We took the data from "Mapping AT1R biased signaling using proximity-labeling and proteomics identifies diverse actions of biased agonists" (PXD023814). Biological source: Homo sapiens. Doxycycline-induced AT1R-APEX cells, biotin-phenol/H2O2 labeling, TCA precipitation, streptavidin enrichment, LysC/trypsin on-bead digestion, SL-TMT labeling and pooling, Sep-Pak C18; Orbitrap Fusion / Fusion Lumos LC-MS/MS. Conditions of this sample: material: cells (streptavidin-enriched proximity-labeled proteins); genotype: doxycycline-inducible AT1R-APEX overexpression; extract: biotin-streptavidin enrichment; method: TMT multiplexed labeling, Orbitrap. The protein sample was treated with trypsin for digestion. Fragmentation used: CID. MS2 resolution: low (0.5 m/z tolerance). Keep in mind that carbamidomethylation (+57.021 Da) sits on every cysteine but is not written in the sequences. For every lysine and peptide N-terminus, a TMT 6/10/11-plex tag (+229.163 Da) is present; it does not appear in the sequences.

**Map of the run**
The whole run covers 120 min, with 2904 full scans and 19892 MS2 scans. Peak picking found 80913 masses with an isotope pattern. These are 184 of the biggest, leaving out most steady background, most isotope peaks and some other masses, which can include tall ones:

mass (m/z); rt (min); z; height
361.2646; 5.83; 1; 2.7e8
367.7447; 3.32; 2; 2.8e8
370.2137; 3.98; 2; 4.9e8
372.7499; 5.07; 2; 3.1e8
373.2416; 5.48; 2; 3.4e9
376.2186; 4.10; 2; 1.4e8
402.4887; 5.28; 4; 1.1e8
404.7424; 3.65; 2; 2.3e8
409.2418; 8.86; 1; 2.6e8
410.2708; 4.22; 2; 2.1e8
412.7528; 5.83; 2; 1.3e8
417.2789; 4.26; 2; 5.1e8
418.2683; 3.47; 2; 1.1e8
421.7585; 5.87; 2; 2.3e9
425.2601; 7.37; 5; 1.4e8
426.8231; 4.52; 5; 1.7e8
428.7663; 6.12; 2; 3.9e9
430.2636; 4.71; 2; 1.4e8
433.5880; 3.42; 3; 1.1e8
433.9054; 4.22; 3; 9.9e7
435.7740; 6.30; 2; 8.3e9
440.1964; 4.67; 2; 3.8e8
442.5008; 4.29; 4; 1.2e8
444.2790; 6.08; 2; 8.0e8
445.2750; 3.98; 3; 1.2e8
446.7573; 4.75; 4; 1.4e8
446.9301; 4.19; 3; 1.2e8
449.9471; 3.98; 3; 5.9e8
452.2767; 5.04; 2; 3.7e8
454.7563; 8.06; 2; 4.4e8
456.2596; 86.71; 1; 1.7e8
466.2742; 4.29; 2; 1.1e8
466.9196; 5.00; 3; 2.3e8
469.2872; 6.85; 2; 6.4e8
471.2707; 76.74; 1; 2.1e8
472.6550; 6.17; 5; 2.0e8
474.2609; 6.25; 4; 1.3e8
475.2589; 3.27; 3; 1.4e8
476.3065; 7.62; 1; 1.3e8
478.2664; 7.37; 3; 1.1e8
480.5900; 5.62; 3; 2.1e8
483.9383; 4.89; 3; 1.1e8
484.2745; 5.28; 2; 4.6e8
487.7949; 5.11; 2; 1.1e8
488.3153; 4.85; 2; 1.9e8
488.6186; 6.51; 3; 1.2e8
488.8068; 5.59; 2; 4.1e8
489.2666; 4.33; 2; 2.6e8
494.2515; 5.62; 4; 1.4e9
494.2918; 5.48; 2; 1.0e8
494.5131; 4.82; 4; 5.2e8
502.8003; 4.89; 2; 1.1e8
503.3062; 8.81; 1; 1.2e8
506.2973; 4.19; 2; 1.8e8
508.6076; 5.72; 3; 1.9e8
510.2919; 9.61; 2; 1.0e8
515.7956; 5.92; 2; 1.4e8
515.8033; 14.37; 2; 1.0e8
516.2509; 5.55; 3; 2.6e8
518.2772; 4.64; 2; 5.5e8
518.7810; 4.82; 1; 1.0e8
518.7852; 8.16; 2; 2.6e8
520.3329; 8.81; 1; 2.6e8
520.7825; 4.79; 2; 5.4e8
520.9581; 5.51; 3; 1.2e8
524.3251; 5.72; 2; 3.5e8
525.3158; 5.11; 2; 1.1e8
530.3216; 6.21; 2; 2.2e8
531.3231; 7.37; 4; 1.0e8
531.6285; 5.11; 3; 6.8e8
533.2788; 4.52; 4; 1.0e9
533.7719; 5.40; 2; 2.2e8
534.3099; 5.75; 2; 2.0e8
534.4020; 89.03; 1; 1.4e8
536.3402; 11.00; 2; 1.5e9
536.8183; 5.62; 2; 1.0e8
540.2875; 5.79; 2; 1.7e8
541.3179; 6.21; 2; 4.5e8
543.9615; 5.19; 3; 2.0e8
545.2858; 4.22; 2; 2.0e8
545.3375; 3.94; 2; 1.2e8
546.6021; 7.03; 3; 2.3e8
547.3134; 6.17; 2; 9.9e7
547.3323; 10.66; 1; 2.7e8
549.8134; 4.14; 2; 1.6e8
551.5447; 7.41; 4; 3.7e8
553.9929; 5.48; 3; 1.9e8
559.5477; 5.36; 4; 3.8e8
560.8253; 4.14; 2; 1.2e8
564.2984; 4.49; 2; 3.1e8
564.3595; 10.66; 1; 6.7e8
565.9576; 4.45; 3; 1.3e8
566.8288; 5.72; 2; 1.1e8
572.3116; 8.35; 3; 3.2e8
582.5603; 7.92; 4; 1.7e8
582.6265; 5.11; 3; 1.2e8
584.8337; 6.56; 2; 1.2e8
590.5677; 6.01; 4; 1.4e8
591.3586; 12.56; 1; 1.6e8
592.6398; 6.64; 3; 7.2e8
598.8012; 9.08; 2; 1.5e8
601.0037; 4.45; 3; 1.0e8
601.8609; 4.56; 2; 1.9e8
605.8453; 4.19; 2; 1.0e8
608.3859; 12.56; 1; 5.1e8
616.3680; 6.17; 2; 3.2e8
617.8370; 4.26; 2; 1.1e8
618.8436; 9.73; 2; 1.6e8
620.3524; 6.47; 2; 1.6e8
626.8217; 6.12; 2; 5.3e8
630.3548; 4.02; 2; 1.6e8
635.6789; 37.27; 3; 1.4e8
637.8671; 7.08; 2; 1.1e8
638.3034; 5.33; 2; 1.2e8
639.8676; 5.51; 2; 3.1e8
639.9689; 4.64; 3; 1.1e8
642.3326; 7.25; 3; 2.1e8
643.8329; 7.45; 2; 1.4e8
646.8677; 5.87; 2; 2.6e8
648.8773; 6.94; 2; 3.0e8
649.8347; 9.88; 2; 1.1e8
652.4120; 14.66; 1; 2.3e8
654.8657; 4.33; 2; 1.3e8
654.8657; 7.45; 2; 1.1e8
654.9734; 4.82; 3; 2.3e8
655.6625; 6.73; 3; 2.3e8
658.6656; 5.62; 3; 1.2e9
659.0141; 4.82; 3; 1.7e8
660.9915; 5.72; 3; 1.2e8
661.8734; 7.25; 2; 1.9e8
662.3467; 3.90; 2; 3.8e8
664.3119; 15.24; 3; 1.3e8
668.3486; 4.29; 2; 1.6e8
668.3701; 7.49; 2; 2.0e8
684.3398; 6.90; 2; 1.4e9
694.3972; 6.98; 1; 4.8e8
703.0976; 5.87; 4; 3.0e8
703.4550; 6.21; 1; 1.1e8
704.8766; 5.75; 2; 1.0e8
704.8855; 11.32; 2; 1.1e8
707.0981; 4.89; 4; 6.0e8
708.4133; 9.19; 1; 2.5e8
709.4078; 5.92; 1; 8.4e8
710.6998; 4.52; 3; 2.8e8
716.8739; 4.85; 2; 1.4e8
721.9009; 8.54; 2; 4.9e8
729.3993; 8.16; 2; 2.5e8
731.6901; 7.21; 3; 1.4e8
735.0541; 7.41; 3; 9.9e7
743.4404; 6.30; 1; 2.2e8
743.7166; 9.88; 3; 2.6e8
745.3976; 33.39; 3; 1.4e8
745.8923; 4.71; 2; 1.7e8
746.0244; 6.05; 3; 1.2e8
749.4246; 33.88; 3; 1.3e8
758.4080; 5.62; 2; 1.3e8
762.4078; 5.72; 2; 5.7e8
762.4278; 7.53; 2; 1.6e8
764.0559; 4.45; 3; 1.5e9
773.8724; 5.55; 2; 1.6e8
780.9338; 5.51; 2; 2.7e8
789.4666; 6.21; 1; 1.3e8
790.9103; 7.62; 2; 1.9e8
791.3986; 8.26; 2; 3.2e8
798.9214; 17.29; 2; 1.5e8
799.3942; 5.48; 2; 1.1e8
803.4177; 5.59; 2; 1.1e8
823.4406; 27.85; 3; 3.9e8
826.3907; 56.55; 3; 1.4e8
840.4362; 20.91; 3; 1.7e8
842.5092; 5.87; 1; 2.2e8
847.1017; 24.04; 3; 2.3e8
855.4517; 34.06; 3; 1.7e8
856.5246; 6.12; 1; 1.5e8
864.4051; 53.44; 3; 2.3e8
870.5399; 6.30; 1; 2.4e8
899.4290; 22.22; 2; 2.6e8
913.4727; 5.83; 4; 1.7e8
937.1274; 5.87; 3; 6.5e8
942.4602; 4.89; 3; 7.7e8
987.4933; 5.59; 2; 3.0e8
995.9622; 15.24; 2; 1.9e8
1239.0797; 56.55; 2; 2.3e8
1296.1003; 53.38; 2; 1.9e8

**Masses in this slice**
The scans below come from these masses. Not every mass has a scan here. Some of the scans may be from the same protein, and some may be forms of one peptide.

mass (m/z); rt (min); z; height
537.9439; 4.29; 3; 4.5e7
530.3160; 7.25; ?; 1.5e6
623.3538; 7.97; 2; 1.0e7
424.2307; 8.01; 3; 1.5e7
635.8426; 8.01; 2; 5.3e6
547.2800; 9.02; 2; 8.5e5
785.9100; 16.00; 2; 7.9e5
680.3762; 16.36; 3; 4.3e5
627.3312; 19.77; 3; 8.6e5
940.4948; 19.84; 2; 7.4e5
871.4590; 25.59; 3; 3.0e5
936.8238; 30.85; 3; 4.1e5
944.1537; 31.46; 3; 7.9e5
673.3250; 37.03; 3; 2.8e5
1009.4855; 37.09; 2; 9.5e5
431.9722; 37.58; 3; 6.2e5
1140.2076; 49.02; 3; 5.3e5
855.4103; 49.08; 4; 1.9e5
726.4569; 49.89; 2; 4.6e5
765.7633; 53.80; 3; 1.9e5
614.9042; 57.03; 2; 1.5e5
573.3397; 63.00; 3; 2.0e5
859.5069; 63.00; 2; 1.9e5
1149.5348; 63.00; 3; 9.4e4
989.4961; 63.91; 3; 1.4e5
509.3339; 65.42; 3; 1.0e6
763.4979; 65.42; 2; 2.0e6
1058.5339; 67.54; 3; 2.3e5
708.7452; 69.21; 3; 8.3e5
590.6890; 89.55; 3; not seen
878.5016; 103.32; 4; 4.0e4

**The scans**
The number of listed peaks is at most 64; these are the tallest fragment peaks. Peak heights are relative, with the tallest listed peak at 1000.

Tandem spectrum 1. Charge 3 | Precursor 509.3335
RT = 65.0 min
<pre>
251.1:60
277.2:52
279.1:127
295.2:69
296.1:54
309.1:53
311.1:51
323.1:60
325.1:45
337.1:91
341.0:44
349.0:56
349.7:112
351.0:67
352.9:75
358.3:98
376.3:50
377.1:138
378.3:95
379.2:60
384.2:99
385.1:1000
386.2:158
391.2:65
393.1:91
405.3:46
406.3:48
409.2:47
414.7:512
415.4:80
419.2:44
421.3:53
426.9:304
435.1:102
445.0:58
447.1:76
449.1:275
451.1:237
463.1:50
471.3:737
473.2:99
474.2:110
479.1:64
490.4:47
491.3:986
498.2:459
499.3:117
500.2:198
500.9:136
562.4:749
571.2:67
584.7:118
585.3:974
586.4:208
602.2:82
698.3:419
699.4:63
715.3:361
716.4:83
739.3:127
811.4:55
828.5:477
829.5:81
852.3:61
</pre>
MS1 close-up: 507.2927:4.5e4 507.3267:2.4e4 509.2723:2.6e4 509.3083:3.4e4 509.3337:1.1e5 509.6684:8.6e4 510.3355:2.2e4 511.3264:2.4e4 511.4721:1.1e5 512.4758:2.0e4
Candidate: ALSTLLISIPLR (secure, 99%)
Source protein: Biotin--protein ligase (HLCS, P50747)
Assigned peaks: y3 385.1; y4 498.2; y5 585.3; y6 698.3; y6²⁺ 349.7; y7 811.4; b4 602.2; b5 715.3; b5²⁺ 358.3; b6 828.5; b6²⁺ 414.7; b7²⁺ 471.3; b9²⁺ 571.2; b9-H2O²⁺ 562.4; a3 473.2; y4 13C 499.3; y5 13C 586.4; y6 13C 699.4; b5 13C 716.4; b6 13C 829.5

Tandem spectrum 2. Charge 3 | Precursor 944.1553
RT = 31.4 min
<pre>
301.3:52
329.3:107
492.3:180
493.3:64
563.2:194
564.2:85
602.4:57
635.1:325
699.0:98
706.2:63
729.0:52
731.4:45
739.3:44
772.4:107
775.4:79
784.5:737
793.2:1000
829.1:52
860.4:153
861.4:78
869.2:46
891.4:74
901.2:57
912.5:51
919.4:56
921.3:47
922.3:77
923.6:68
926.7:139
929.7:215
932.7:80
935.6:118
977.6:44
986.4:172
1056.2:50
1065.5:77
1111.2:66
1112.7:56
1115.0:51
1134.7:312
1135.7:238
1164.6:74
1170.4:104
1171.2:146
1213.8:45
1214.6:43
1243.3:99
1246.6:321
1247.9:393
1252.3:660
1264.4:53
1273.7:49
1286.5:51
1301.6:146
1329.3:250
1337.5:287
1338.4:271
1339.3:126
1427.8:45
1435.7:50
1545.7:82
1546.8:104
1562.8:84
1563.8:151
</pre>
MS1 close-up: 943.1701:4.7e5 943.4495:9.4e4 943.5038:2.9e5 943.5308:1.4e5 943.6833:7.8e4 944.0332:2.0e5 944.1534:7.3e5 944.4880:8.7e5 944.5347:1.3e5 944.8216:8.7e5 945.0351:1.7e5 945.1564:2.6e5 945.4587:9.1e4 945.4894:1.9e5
Candidate: no peptide assigned

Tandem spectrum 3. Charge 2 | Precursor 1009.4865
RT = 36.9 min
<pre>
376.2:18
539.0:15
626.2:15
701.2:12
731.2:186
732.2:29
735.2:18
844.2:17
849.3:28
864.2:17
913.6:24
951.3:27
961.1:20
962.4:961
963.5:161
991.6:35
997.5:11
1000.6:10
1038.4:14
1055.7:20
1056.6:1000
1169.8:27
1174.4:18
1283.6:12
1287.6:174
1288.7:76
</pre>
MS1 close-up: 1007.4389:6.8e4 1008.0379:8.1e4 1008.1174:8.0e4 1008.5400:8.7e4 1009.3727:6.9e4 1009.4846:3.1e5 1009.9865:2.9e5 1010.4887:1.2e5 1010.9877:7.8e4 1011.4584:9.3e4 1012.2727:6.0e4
Candidate: FASAENIPDLPYDYSS (probable, 90%)
Source protein: Biotin--protein ligase (HLCS, P50747)
Assigned peaks: y6 731.2; y7 844.2; y9 1056.6; b5 735.2; b6 849.3; b7 962.4; b9 1174.4; b10 1287.6; y6 13C 732.2; b7 13C 963.5; b10 13C 1288.7

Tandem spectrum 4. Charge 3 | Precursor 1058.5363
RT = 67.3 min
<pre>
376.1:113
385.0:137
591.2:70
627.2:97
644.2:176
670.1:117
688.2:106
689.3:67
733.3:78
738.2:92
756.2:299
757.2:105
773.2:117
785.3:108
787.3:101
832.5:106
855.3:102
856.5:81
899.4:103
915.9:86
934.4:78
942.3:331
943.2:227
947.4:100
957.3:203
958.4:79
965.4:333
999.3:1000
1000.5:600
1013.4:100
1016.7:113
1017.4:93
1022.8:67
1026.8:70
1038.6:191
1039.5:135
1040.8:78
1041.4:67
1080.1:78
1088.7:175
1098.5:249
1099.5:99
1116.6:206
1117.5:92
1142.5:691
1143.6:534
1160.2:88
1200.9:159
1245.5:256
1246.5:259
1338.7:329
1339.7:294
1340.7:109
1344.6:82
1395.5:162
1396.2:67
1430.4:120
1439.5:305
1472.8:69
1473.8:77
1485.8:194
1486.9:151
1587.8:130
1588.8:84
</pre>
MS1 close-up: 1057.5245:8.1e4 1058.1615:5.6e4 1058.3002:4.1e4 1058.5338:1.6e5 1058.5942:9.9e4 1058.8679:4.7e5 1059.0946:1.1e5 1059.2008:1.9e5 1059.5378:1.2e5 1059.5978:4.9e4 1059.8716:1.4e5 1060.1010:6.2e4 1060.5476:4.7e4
Candidate: VLDINDNEPVFTQDVFVGSVEELSAAH (secure, 99%)
Source protein: Desmoglein-2 (DSG2, Q14126)
Assigned peaks: y4 385.0; y6 627.2; y7 756.2; y8 855.3; y9 942.3; y10 999.3; y11 1098.5; y12 1245.5; y13 1344.6; y15 1587.8; y19²⁺ 1016.7; b6 899.4; b7 1013.4; b8 1142.5; b11 1485.8; b14²⁺ 915.9; b15²⁺ 965.4; b16²⁺ 1038.6; b18²⁺ 1116.6; b19²⁺ 1160.2; b23²⁺ 1395.5; y7-H2O 738.2; b4 or b10²⁺ 670.1; b10 or b22²⁺ 1338.7; y7 13C 757.2; y9 13C 943.2; y10 13C 1000.5; y11 13C 1099.5; b8 13C 1143.6; b11 13C 1486.9; y15 13C 1588.8

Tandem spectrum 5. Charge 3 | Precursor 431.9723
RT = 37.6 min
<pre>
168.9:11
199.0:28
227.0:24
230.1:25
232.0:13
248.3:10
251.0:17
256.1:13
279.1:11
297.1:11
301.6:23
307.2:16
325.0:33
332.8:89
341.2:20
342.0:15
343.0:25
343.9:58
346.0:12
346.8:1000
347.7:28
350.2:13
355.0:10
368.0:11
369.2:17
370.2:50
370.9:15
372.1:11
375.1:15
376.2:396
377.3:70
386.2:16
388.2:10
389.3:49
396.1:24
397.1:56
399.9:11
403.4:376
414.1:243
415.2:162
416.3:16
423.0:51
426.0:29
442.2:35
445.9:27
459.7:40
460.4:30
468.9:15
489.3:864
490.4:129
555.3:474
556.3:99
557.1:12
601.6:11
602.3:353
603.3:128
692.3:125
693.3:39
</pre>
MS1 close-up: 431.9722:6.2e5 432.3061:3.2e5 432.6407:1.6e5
Candidate: VLLHLLK (probable, 90%); else VILHLLK (outside chance, 5%)
I/L variants: identical fragment masses.
Source protein: Metal transporter CNNM3 (CNNM3, Q8NE01) (or a close relative)
Assigned peaks, taking the likeliest candidate: y1 376.2; y2 489.3; y3 602.3; y4²⁺ 370.2; b2 442.2; b3 555.3; b4 692.3; b4²⁺ 346.8; b5²⁺ 403.4; b6²⁺ 459.7; a2 414.1; y1 13C 377.3; y2 13C 490.4; b3 13C 556.3; y3 13C 603.3; b4 13C 693.3

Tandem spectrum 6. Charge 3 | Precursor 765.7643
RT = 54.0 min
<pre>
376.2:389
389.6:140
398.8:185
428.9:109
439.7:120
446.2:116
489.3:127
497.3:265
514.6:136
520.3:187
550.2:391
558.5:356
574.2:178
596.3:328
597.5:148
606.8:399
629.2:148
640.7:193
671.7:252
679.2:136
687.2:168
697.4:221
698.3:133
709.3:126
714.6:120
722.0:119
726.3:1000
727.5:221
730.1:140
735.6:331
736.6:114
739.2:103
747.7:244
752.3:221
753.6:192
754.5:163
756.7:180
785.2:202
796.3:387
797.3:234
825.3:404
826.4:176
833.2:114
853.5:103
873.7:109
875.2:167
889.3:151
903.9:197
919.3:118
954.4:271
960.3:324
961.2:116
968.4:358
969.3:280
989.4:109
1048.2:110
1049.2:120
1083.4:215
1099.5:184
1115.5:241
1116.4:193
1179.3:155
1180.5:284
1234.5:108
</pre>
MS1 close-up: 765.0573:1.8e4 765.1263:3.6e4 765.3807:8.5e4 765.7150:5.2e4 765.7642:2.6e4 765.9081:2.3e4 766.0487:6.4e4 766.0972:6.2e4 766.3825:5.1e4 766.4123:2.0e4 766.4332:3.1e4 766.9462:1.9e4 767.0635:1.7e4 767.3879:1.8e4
Candidate: IVGSQGAEGALEEVPLEVLR (probable, 90%)
Source protein: TBC1 domain family member 10A (TBC1D10A, Q9BXI6)
Assigned peaks: y5 629.2; y6 726.3; y7 825.3; y8 954.4; y9 1083.4; b10 1099.5; b10²⁺ 550.2; b11²⁺ 606.8; b13²⁺ 735.6; b14²⁺ 785.2; y6-NH3 709.3; y7 13C 826.4

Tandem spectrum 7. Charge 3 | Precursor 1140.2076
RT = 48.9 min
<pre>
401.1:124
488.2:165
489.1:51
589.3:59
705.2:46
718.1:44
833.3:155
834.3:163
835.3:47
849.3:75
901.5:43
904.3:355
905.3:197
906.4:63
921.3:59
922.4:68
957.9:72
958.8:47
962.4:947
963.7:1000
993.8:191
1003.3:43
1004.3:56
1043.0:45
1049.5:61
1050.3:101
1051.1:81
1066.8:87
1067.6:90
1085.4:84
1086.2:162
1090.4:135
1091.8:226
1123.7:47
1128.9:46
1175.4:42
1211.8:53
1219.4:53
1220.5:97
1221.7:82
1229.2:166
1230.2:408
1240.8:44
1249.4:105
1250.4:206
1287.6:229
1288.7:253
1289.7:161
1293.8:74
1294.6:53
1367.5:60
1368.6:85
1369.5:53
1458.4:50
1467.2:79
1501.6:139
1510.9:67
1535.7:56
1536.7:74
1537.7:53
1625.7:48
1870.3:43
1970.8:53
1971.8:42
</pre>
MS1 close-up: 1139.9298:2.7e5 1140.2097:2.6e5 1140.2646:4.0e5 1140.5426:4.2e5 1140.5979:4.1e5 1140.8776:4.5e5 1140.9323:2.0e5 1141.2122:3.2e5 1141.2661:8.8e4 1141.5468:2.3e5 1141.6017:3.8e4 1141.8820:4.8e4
Relative to scan 3, the neutral mass is about 1400.64 Da heavier. Recurring here: scan 3's b6, b7 and b10.
Candidate: FASAENIPDLPYDYSSSLESVADETSPER (probable, 90%)
Source protein: Biotin--protein ligase (HLCS, P50747)
Assigned peaks: y3 401.1; y4 488.2; y5 589.3; y7 833.3; y8 904.3; y9 1003.3; y10 1090.4; y11 1219.4; y19²⁺ 1066.8; y22²⁺ 1229.2; b6 849.3; b7 962.4; b10 1287.6; b22²⁺ 1293.8; b11-NH3 1367.5; y22-NH3²⁺ or y22-H2O²⁺ 1220.5; y4 13C 489.1; y8 13C 905.3

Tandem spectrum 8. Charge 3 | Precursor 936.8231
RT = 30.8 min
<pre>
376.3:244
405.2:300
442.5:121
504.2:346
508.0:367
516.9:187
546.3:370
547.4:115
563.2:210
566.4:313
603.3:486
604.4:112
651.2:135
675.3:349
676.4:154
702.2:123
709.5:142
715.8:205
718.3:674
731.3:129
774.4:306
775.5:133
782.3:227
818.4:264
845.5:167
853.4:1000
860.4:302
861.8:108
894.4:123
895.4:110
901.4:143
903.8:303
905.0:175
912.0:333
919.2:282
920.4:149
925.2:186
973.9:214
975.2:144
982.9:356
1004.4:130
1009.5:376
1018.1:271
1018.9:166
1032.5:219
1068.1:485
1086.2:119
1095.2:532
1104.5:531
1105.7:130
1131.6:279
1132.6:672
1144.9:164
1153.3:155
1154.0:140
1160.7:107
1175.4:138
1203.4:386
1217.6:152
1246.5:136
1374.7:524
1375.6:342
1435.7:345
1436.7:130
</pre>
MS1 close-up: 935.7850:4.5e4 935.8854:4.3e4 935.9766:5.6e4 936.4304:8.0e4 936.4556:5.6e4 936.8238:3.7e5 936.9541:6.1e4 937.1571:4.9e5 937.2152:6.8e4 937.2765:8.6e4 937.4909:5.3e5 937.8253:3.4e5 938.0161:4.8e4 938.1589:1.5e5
Candidate: VYAPASTLVDQPYANEGTVVVTER (secure, 99%)
Source protein: Desmoglein-2 (DSG2, Q14126)
Assigned peaks: y3 405.2; y4 504.2; y5 603.3; y8 860.4; y13²⁺ 718.3; y14²⁺ 782.3; b3 563.2; b5 731.3; b6 818.4; b8 1032.5; b8²⁺ 516.9; b9 1131.6; b10 1246.5; b11 1374.7; b14²⁺ 853.4; b16²⁺ 975.2; b20²⁺ 1153.3; y5 13C 604.4; b11 13C 1375.6

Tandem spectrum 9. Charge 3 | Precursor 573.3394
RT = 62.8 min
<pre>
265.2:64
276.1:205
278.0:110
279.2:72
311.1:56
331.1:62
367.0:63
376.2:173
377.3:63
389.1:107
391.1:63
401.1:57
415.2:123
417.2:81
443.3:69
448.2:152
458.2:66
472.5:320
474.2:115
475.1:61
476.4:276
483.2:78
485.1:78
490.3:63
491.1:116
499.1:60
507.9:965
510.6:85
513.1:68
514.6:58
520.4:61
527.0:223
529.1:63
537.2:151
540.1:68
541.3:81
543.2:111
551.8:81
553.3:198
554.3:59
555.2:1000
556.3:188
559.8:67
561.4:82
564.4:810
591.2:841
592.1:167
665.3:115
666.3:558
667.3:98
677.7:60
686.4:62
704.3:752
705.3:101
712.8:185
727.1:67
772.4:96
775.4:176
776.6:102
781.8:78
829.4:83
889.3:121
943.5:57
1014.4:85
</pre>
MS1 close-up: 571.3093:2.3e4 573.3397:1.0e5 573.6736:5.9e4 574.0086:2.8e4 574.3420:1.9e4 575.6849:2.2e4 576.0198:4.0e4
Candidate: PLIIYNAIDSLTR (secure, 99%)
Source protein: Guanine nucleotide-binding protein G(z) subunit alpha (GNAZ, P19086)
Assigned peaks: y2 276.1; y3 389.1; y5 591.2; y6 704.3; y7 775.4; y8 889.3; y9²⁺ 527.0; b3 553.3; b4 666.3; b5 829.4; b6 943.5; b6²⁺ 472.5; b7 1014.4; b7²⁺ 507.9; b8²⁺ 564.4; b10²⁺ 665.3; b12²⁺ 772.4; y4-H2O 458.2; b8-H2O²⁺ 555.2; b11-H2O²⁺ 712.8; b3 13C 554.3; y5 13C 592.1; b4 13C 667.3; y6 13C 705.3

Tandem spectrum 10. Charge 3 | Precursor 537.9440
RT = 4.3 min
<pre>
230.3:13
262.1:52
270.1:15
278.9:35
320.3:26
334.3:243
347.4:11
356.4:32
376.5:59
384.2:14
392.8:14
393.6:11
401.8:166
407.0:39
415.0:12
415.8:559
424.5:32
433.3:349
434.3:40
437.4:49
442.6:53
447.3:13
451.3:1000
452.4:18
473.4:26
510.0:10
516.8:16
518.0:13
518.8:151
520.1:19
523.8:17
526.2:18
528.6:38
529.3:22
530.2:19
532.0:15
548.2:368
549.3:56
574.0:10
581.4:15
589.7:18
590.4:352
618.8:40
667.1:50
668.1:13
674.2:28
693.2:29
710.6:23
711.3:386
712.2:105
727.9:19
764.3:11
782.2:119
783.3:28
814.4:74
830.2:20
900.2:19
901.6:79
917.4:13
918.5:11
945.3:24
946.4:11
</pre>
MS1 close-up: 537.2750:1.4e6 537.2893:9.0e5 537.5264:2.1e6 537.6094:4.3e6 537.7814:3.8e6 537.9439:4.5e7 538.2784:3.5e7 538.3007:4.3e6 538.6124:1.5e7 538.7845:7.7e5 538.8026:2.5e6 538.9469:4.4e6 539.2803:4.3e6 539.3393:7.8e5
Candidate: GHDQYAYDGK (secure, 99%)
Source protein: HLA class I histocompatibility antigen, B alpha chain (HLA-B, P01889)
Assigned peaks: y2 433.3; y3 548.2; y4 711.3; y4²⁺ 356.4; y5 782.2; y6 945.3; y6²⁺ 473.4; b4 667.1; b4²⁺ 334.3; b5²⁺ 415.8; b6²⁺ 451.3; b8²⁺ 590.4; b9²⁺ 618.8; y2 13C 434.3; y3 13C 549.3; b4 13C 668.1; y4 13C 712.2; y5 13C 783.3; y6 13C 946.4

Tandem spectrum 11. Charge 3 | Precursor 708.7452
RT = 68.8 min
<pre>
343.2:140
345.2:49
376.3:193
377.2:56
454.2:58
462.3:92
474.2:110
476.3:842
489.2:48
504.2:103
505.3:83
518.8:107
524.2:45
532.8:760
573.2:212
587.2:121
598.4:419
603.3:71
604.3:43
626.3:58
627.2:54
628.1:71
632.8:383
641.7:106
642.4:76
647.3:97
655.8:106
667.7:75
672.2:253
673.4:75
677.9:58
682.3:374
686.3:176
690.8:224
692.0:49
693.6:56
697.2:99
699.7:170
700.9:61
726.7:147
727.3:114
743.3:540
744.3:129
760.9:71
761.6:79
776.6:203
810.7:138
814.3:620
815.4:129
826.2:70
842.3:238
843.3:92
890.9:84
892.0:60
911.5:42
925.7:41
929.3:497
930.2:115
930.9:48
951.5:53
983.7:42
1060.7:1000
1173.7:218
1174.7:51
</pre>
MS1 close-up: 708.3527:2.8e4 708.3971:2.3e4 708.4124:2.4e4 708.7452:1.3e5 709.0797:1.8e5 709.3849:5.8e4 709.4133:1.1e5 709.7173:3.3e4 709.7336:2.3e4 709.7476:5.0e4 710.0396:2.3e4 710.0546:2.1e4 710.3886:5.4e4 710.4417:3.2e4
Candidate: IPFVQHLMSVAVVEAVR (secure, 99%)
Source protein: Biotin--protein ligase (HLCS, P50747)
Assigned peaks: y3 345.2; y4 474.2; y5 573.2; y6 672.2; y7 743.3; y8 842.3; y9 929.3; y12²⁺ 655.8; b1 343.2; b4 686.3; b5 814.3; b6 951.5; b6²⁺ 476.3; b7²⁺ 532.8; b8²⁺ 598.4; b9²⁺ 641.7; b11²⁺ 726.7; b12²⁺ 776.6; b14²⁺ 890.9; b9-H2O²⁺ 632.8; b10-H2O²⁺ 682.3; b3 or y11²⁺ 587.2; y6 13C 673.4; y7 13C 744.3; b5 13C 815.4; y8 13C 843.3; y9 13C 930.2

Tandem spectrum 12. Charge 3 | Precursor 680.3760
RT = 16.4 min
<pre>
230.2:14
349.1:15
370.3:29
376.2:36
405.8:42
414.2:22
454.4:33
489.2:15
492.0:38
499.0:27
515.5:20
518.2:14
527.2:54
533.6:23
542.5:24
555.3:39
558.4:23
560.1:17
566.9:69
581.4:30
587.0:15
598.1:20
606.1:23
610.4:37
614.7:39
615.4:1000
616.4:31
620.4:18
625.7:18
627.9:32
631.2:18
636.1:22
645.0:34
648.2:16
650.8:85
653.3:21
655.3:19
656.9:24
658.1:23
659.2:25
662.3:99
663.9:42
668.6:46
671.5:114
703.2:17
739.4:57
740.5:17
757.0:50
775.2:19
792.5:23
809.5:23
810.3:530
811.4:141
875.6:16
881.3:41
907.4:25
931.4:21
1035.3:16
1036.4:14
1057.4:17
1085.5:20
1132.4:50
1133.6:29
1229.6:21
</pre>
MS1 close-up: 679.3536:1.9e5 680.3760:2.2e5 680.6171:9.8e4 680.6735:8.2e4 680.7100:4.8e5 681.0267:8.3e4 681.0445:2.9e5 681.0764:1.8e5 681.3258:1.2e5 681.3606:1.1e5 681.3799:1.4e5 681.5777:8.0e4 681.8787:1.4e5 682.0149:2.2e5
Candidate: ALPVEAPPPGPEGAPSAPR (secure, 99%)
Source protein: Protein adenylyltransferase SelO, mitochondrial (SELENOO, Q9BVL4)
Assigned peaks: y5 527.2; y9 881.3; y12 1132.4; y12²⁺ 566.9; y13 1229.6; y13²⁺ 615.4; y14²⁺ 650.8; b2 414.2; b4 610.4; b5 739.4; b6 810.3; b7 907.4; b5 13C 740.5; b6 13C 811.4; y12 13C 1133.6

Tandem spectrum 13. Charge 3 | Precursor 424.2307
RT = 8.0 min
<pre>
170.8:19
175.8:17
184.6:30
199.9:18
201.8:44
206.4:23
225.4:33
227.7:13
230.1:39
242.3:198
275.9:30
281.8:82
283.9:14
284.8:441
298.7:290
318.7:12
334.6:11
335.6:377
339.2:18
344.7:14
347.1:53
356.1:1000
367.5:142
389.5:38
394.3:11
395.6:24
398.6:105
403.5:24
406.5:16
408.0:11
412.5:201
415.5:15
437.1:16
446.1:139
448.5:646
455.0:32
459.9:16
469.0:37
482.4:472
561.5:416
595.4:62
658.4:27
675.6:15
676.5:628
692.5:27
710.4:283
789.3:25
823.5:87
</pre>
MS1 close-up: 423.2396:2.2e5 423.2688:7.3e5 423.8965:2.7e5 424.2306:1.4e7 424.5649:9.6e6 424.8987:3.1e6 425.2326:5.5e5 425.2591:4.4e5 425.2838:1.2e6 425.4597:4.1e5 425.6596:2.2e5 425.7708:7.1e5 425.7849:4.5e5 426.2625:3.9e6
Candidate: HDLDLICR (secure, 99%)
Source protein: Serine/threonine-protein phosphatase PP1-alpha catalytic subunit (PPP1CA, P62136) (or a close relative)
Assigned peaks: y3 448.5; y4 561.5; y5 676.5; y6²⁺ 395.6; b1 367.5; b2 482.4; b3 595.4; b4 710.4; b4²⁺ 356.1; b5 823.5; b5²⁺ 412.5; b6²⁺ 469.0; y5-H2O 658.4; b4-H2O 692.5; b5-H2O²⁺ 403.5

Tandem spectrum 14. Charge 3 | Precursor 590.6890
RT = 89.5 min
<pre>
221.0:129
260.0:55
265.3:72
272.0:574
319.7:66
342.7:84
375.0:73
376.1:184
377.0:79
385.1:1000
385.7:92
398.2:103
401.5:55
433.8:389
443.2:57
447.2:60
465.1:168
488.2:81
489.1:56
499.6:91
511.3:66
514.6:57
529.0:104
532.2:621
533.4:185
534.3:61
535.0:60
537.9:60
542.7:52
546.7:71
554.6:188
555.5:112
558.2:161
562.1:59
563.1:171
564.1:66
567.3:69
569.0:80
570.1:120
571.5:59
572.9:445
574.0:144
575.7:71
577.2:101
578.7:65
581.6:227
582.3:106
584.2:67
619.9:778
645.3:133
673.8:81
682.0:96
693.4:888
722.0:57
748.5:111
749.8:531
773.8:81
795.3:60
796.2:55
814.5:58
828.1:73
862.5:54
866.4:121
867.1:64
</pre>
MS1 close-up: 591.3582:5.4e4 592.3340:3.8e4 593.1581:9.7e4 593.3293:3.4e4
Candidate: EPLIIAMQIFLPR (secure, 99%)
Source protein: Importin-8 (IPO8, O15397)
Assigned peaks: y2 272.0; y3 385.1; y4 532.2; y5 645.3; y8²⁺ 488.2; b6 866.4; b6²⁺ 433.8; b8²⁺ 563.1; b9²⁺ 619.9; b10²⁺ 693.4; b11²⁺ 749.8

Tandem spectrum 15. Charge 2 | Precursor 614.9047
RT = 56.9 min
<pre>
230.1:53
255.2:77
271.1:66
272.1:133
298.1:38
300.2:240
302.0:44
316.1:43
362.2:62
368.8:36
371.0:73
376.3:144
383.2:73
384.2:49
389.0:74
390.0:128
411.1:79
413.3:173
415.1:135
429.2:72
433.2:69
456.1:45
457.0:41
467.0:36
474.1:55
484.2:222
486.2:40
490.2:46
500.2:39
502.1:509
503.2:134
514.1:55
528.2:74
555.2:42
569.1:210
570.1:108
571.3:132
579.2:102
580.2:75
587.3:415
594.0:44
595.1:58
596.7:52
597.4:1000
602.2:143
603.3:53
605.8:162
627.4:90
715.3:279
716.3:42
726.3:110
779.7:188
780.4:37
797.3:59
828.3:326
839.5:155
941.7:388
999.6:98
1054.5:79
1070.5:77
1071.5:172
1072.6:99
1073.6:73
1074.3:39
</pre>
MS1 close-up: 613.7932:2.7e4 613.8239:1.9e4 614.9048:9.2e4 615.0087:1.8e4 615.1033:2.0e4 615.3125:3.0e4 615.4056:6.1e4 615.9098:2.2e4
Candidate: CLVLLLIR (secure, 99%)
Source protein: Gem-associated protein 5 (GEMIN5, Q8TEQ6)
Assigned peaks: y5 627.4; y6 726.3; y7 839.5; b1 390.0; b2 503.2; b3 602.2; b4 715.3; b5 828.3; b6 941.7; b7 1054.5; y2-NH3 271.1; y3-H2O 383.2; a1 362.2; precursor-H2O²⁺ 605.8; b3 13C 603.3; b4 13C 716.3

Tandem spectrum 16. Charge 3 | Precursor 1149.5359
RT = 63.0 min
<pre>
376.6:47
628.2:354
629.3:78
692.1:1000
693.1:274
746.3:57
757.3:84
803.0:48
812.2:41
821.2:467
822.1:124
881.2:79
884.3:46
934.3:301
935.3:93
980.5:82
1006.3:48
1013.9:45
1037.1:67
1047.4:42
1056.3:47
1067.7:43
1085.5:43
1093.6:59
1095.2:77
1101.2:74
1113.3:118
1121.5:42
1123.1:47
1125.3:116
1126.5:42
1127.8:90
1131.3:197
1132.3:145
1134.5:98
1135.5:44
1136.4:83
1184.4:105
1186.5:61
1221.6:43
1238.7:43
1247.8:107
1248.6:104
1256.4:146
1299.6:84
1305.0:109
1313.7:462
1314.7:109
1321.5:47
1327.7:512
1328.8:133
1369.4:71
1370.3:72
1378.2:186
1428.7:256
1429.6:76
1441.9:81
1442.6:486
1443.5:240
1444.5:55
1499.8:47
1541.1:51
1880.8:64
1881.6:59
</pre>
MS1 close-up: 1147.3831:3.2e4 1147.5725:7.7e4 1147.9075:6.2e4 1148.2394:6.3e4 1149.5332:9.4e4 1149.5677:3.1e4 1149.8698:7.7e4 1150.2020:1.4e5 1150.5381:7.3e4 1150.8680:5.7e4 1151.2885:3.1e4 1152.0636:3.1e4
Candidate: TQQFFDEMADPDLLEESSSLLEPSEM[+15.9949]GR (probable, 90%)
Source protein: V-type proton ATPase 116 kDa subunit a 1 (ATP6V0A1, Q93050)
Assigned peaks: y6 692.1; y7 821.2; y8 934.3; y9 1047.4; y10 1134.5; y11 1221.6; b5 881.2; b7 1125.3; b8 1256.4; b9 1327.7; b10 1442.6; b14 1880.8; b17²⁺ 1113.3; b21²⁺ 1313.7; b22²⁺ 1378.2; b20-H2O²⁺ 1247.8; a9 1299.6; b21-H2O²⁺ or b21-NH3²⁺ 1305.0; y6 13C 693.1; y7 13C 822.1; y8 13C 935.3; b7 13C 1126.5; y10 13C 1135.5; b9 13C 1328.8; b10 13C 1443.5; b14 13C 1881.6

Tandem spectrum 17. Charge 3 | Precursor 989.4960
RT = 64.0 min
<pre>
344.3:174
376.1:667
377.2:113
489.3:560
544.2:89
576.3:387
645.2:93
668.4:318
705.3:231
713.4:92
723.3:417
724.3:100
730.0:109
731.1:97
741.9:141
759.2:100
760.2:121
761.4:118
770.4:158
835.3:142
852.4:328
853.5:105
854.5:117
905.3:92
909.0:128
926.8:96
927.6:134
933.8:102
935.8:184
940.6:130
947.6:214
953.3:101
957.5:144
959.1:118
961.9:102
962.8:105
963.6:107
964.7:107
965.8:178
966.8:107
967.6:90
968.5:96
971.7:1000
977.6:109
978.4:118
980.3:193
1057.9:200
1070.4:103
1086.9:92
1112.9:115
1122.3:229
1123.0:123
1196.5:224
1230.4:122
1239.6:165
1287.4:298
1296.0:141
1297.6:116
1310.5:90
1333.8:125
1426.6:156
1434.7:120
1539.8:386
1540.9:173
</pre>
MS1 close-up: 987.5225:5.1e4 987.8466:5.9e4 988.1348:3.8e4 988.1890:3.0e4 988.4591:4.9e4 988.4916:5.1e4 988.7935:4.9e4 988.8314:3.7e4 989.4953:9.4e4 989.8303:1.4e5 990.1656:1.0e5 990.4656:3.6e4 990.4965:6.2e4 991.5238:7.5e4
Candidate: NPNLGEDQAEEISDELMEFSLK (secure, 99%)
Source protein: M-phase inducer phosphatase 3 (CDC25C, P30307)
Assigned peaks: y1 376.1; y2 489.3; y3 576.3; y4 723.3; y5 852.4; b1 344.3; b4 668.4; b6 854.5; b10 1297.6; b11 1426.6; b12 1539.8; b12²⁺ 770.4; b17²⁺ 1057.9; b18²⁺ 1123.0; b19²⁺ 1196.5; b20²⁺ 1239.6; b21²⁺ 1296.0; b15²⁺ or y14²⁺ 935.8; y1 13C 377.2; y4 13C 724.3; y5 13C 853.5

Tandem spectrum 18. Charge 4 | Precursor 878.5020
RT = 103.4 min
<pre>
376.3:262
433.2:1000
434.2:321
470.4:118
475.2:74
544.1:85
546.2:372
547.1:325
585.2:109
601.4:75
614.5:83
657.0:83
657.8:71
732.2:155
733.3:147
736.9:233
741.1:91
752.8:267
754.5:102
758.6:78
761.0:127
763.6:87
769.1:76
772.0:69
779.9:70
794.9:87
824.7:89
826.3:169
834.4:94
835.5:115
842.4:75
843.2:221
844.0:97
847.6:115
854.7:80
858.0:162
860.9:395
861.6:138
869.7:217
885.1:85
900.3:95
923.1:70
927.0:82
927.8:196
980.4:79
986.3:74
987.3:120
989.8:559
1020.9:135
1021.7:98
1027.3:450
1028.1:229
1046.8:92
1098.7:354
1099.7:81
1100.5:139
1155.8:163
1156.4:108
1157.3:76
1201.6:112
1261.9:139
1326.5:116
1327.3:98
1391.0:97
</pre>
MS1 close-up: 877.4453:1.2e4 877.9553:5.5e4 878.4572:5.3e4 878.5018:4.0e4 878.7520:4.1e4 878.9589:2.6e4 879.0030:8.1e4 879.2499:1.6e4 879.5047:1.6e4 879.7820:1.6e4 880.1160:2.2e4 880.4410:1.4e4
Candidate: QVPALTPLYLLSAAEEIRDPLMQWLGK (probable, 90%)
Source protein: Biotin--protein ligase (HLCS, P50747)
Assigned peaks: y1 376.3; y2 433.2; y3 546.2; y4 732.2; y8 1201.6; y8²⁺ 601.4; y10²⁺ 736.9; y12²⁺ 858.0; b14²⁺ 834.4; b19²⁺ 1155.8; b22²⁺ 1326.5; y5-H2O 842.4; y2 13C 434.2

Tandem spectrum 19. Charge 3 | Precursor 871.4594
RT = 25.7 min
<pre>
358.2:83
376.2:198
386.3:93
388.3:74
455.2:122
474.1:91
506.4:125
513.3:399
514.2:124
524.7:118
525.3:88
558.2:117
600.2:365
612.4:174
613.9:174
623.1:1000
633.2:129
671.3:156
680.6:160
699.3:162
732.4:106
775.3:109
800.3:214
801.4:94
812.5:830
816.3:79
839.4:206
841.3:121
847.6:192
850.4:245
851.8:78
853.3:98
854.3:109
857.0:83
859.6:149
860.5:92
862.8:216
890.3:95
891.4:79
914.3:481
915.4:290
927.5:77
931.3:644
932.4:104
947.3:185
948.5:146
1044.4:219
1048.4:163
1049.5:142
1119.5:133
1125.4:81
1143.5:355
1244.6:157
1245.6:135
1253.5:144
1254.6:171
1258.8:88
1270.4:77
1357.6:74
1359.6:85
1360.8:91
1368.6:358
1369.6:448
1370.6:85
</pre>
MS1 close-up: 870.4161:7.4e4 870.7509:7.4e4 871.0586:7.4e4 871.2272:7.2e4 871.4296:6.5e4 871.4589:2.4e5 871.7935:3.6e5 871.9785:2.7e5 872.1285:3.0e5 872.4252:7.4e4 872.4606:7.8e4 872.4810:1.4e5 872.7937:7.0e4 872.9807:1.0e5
Candidate: QAEIENPLEDPVTGDYVHK (secure, 99%)
Source protein: V-type proton ATPase 116 kDa subunit a 1 (ATP6V0A1, Q93050)
Assigned peaks: y1 376.2; y2 513.3; y3 612.4; y4 775.3; y4²⁺ 388.3; y5 890.3; y6 947.3; y7 1048.4; y7²⁺ 524.7; y9 1244.6; y9²⁺ 623.1; y10 1359.6; y10²⁺ 680.6; y13²⁺ 850.4; b1 358.2; b3 558.2; b4 671.3; b5 800.3; b6 914.3; b9 1253.5; b10 1368.6; y9-H2O²⁺ 613.9; y2 13C 514.2; b6 13C 915.4; y9 13C 1245.6

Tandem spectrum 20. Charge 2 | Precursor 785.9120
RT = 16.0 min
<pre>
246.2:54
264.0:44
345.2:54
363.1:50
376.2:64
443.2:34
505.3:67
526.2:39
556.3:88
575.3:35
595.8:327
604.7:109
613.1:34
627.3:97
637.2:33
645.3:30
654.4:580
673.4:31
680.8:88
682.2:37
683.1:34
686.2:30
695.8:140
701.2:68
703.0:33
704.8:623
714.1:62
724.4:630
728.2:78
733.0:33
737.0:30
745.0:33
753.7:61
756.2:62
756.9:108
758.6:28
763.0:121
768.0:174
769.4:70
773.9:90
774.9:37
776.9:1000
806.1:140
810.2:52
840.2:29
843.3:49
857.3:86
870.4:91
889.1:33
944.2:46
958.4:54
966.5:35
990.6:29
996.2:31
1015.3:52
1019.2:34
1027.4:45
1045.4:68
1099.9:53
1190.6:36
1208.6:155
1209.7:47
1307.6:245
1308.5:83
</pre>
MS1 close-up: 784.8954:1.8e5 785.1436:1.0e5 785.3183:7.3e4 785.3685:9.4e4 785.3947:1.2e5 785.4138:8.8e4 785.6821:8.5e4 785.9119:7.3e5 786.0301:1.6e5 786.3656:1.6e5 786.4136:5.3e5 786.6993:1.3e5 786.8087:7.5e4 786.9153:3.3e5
Candidate: NVIATETSYVTGS (secure, 99%)
Source protein: Desmoglein-2 (DSG2, Q14126)
Assigned peaks: y3 264.0; y4 363.1; y5 526.2; y6 613.1; y7 714.1; y8 843.3; y10 1015.3; b2 443.2; b3 556.3; b4 627.3; b5 728.2; b6 857.3; b7 958.4; b8 1045.4; b9 1208.6; b10 1307.6; y3-H2O 246.2; y4-H2O 345.2; b8-H2O 1027.4; b9-H2O 1190.6; precursor-H2O²⁺ 776.9; b9 13C 1209.7; b10 13C 1308.5

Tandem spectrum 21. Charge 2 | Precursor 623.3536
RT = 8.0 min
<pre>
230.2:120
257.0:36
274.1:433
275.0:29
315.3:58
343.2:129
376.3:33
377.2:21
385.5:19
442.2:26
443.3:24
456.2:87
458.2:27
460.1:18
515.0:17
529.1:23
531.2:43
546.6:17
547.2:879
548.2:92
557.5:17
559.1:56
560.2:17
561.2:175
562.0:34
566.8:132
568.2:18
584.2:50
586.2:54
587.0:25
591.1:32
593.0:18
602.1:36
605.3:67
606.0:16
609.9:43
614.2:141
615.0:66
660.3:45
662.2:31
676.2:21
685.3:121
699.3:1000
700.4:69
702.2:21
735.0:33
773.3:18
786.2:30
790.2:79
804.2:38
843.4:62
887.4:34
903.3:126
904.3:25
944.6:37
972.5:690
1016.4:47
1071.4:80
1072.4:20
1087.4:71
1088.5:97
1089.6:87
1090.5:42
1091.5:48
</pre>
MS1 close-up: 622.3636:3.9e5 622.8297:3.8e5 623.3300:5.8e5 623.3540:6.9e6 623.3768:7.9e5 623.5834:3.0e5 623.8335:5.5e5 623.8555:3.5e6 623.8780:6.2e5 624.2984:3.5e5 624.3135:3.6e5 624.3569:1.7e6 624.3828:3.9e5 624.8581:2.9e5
Candidate: LLQDSGEVR (secure, 99%)
Source protein: Eukaryotic translation initiation factor 5A-1 (EIF5A, P63241)
Assigned peaks: y5 547.2; y6 662.2; y7 790.2; y8 903.3; b1 343.2; b2 456.2; b3 584.2; b4 699.3; b6 843.4; b7 972.5; b8 1071.4; y2-NH3 257.0; y4-H2O 442.2; y5-H2O 529.1; y2 or y5²⁺ 274.1; precursor-H2O²⁺ 614.2; y5 13C 548.2; b4 13C 700.4; y8 13C 904.3; b8 13C 1072.4

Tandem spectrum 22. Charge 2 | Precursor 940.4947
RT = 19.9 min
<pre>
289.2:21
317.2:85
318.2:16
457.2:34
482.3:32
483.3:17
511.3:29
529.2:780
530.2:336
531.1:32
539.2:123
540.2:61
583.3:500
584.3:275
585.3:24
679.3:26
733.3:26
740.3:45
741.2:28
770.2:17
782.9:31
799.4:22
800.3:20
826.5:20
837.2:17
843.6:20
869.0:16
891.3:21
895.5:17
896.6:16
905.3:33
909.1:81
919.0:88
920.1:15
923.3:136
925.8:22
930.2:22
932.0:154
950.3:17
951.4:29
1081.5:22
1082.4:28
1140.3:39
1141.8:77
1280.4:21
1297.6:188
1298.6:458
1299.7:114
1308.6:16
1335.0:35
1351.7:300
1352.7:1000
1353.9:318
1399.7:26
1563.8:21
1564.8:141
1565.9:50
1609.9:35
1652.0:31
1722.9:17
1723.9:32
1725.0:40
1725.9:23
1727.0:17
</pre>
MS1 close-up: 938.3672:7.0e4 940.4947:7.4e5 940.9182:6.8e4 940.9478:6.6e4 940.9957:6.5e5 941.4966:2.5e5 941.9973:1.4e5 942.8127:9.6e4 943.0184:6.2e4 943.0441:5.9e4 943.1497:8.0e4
Candidate: SPDPNPIMTDTPIPR (secure, 99%)
Source protein: Neogenin (NEO1, Q92859)
Assigned peaks: y4 482.3; y5 583.3; y7 799.4; y12 1351.7; y14 1563.8; b1 317.2; b3 529.2; b5 740.3; b8 1081.5; b10 1297.6; b3-H2O 511.3; b10-NH3 1280.4; a1 289.2; b3 13C 530.2; b5 13C 741.2

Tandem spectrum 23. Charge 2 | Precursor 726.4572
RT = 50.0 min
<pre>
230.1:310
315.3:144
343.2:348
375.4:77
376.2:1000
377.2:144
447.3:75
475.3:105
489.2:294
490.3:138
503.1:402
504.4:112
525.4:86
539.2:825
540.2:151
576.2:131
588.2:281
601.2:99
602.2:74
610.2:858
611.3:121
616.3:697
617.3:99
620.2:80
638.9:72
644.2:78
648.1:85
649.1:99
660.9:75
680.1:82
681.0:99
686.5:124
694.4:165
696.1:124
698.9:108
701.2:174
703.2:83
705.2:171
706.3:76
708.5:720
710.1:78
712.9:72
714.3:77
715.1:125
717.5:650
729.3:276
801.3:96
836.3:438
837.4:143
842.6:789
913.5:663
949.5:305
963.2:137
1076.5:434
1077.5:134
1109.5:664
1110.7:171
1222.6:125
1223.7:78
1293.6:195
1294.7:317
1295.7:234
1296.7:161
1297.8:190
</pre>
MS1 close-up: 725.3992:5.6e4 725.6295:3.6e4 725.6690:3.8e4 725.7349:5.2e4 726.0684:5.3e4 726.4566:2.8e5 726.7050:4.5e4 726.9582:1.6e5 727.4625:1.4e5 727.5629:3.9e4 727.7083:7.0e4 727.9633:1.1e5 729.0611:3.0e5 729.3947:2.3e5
Candidate: ICLLLAYK (secure, 99%)
Source protein: Serine/threonine-protein phosphatase PP1-alpha catalytic subunit (PPP1CA, P62136) (or a close relative)
Assigned peaks: y1 376.2; y2 539.2; y3 610.2; y5 836.3; y6 949.5; y7 1109.5; b1 343.2; b2 503.1; b3 616.3; b4 729.3; b6 913.5; b7 1076.5; a1 315.3; a3 588.2; y6²⁺ or a2 475.3; precursor-H2O²⁺ 717.5; y1 13C 377.2; y2 13C 540.2; y3 13C 611.3; b3 13C 617.3; y5 13C 837.4; b7 13C 1077.5

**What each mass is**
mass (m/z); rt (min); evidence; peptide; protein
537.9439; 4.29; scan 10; GHDQYAYDGK; HLA-B
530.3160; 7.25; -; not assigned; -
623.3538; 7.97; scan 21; LLQDSGEVR; EIF5A
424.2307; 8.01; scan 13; HDLDLICR; PPP1CA (or a close relative)
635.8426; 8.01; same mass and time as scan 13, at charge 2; HDLDLICR; PPP1CA (or a close relative)
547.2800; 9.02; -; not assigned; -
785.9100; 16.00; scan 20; NVIATETSYVTGS; DSG2
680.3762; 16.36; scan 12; ALPVEAPPPGPEGAPSAPR; SELENOO
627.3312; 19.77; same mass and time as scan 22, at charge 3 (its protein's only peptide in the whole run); SPDPNPIMTDTPIPR; NEO1 (rests on one peptide)
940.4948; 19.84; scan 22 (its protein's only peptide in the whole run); SPDPNPIMTDTPIPR; NEO1 (rests on one peptide)
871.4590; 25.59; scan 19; QAEIENPLEDPVTGDYVHK; ATP6V0A1
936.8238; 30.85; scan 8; VYAPASTLVDQPYANEGTVVVTER; DSG2
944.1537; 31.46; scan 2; not assigned; -
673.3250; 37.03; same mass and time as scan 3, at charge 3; FASAENIPDLPYDYSS; HLCS
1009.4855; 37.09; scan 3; FASAENIPDLPYDYSS; HLCS
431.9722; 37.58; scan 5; VLLHLLK; CNNM3 (or a close relative)
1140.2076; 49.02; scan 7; FASAENIPDLPYDYSSSLESVADETSPER; HLCS
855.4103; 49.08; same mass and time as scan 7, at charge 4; FASAENIPDLPYDYSSSLESVADETSPER; HLCS
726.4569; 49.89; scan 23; ICLLLAYK; PPP1CA (or a close relative)
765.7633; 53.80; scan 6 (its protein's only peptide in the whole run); IVGSQGAEGALEEVPLEVLR; TBC1D10A (rests on one peptide)
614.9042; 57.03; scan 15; CLVLLLIR; GEMIN5
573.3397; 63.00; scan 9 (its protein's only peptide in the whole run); PLIIYNAIDSLTR; GNAZ (rests on one peptide)
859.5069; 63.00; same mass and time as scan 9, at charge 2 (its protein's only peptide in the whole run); PLIIYNAIDSLTR; GNAZ (rests on one peptide)
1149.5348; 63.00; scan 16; TQQFFDEMADPDLLEESSSLLEPSEM[+15.9949]GR; ATP6V0A1
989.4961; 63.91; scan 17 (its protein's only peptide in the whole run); NPNLGEDQAEEISDELMEFSLK; CDC25C (rests on one peptide)
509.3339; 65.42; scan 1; ALSTLLISIPLR; HLCS
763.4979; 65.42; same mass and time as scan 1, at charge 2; ALSTLLISIPLR; HLCS
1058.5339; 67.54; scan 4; VLDINDNEPVFTQDVFVGSVEELSAAH; DSG2
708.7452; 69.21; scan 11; IPFVQHLMSVAVVEAVR; HLCS
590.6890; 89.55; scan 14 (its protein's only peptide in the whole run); EPLIIAMQIFLPR; IPO8 (rests on one peptide)
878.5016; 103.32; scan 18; QVPALTPLYLLSAAEEIRDPLMQWLGK; HLCS

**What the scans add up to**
- Scans 1, 3, 7, 11 and 18: 5 peptides of Biotin--protein ligase (HLCS, P50747). These scans cover residues 122-150, 379-405, 520-531 and 538-554 of its 726 residues.
- Scans 4, 8 and 20: 3 peptides of Desmoglein-2 (DSG2, Q14126). These scans cover residues 149-175, 932-944 and 967-990 of its 1118 residues.
- Scans 13 and 23: 2 peptides of Serine/threonine-protein phosphatase PP1-alpha catalytic subunit (PPP1CA, P62136). These scans cover residues 104-111 and 239-246 of its 330 residues. Each could also come from a close relative.
- Scans 16 and 19: 2 peptides of V-type proton ATPase 116 kDa subunit a 1 (ATP6V0A1, Q93050). These scans cover residues 135-162 and 199-217 of its 837 residues.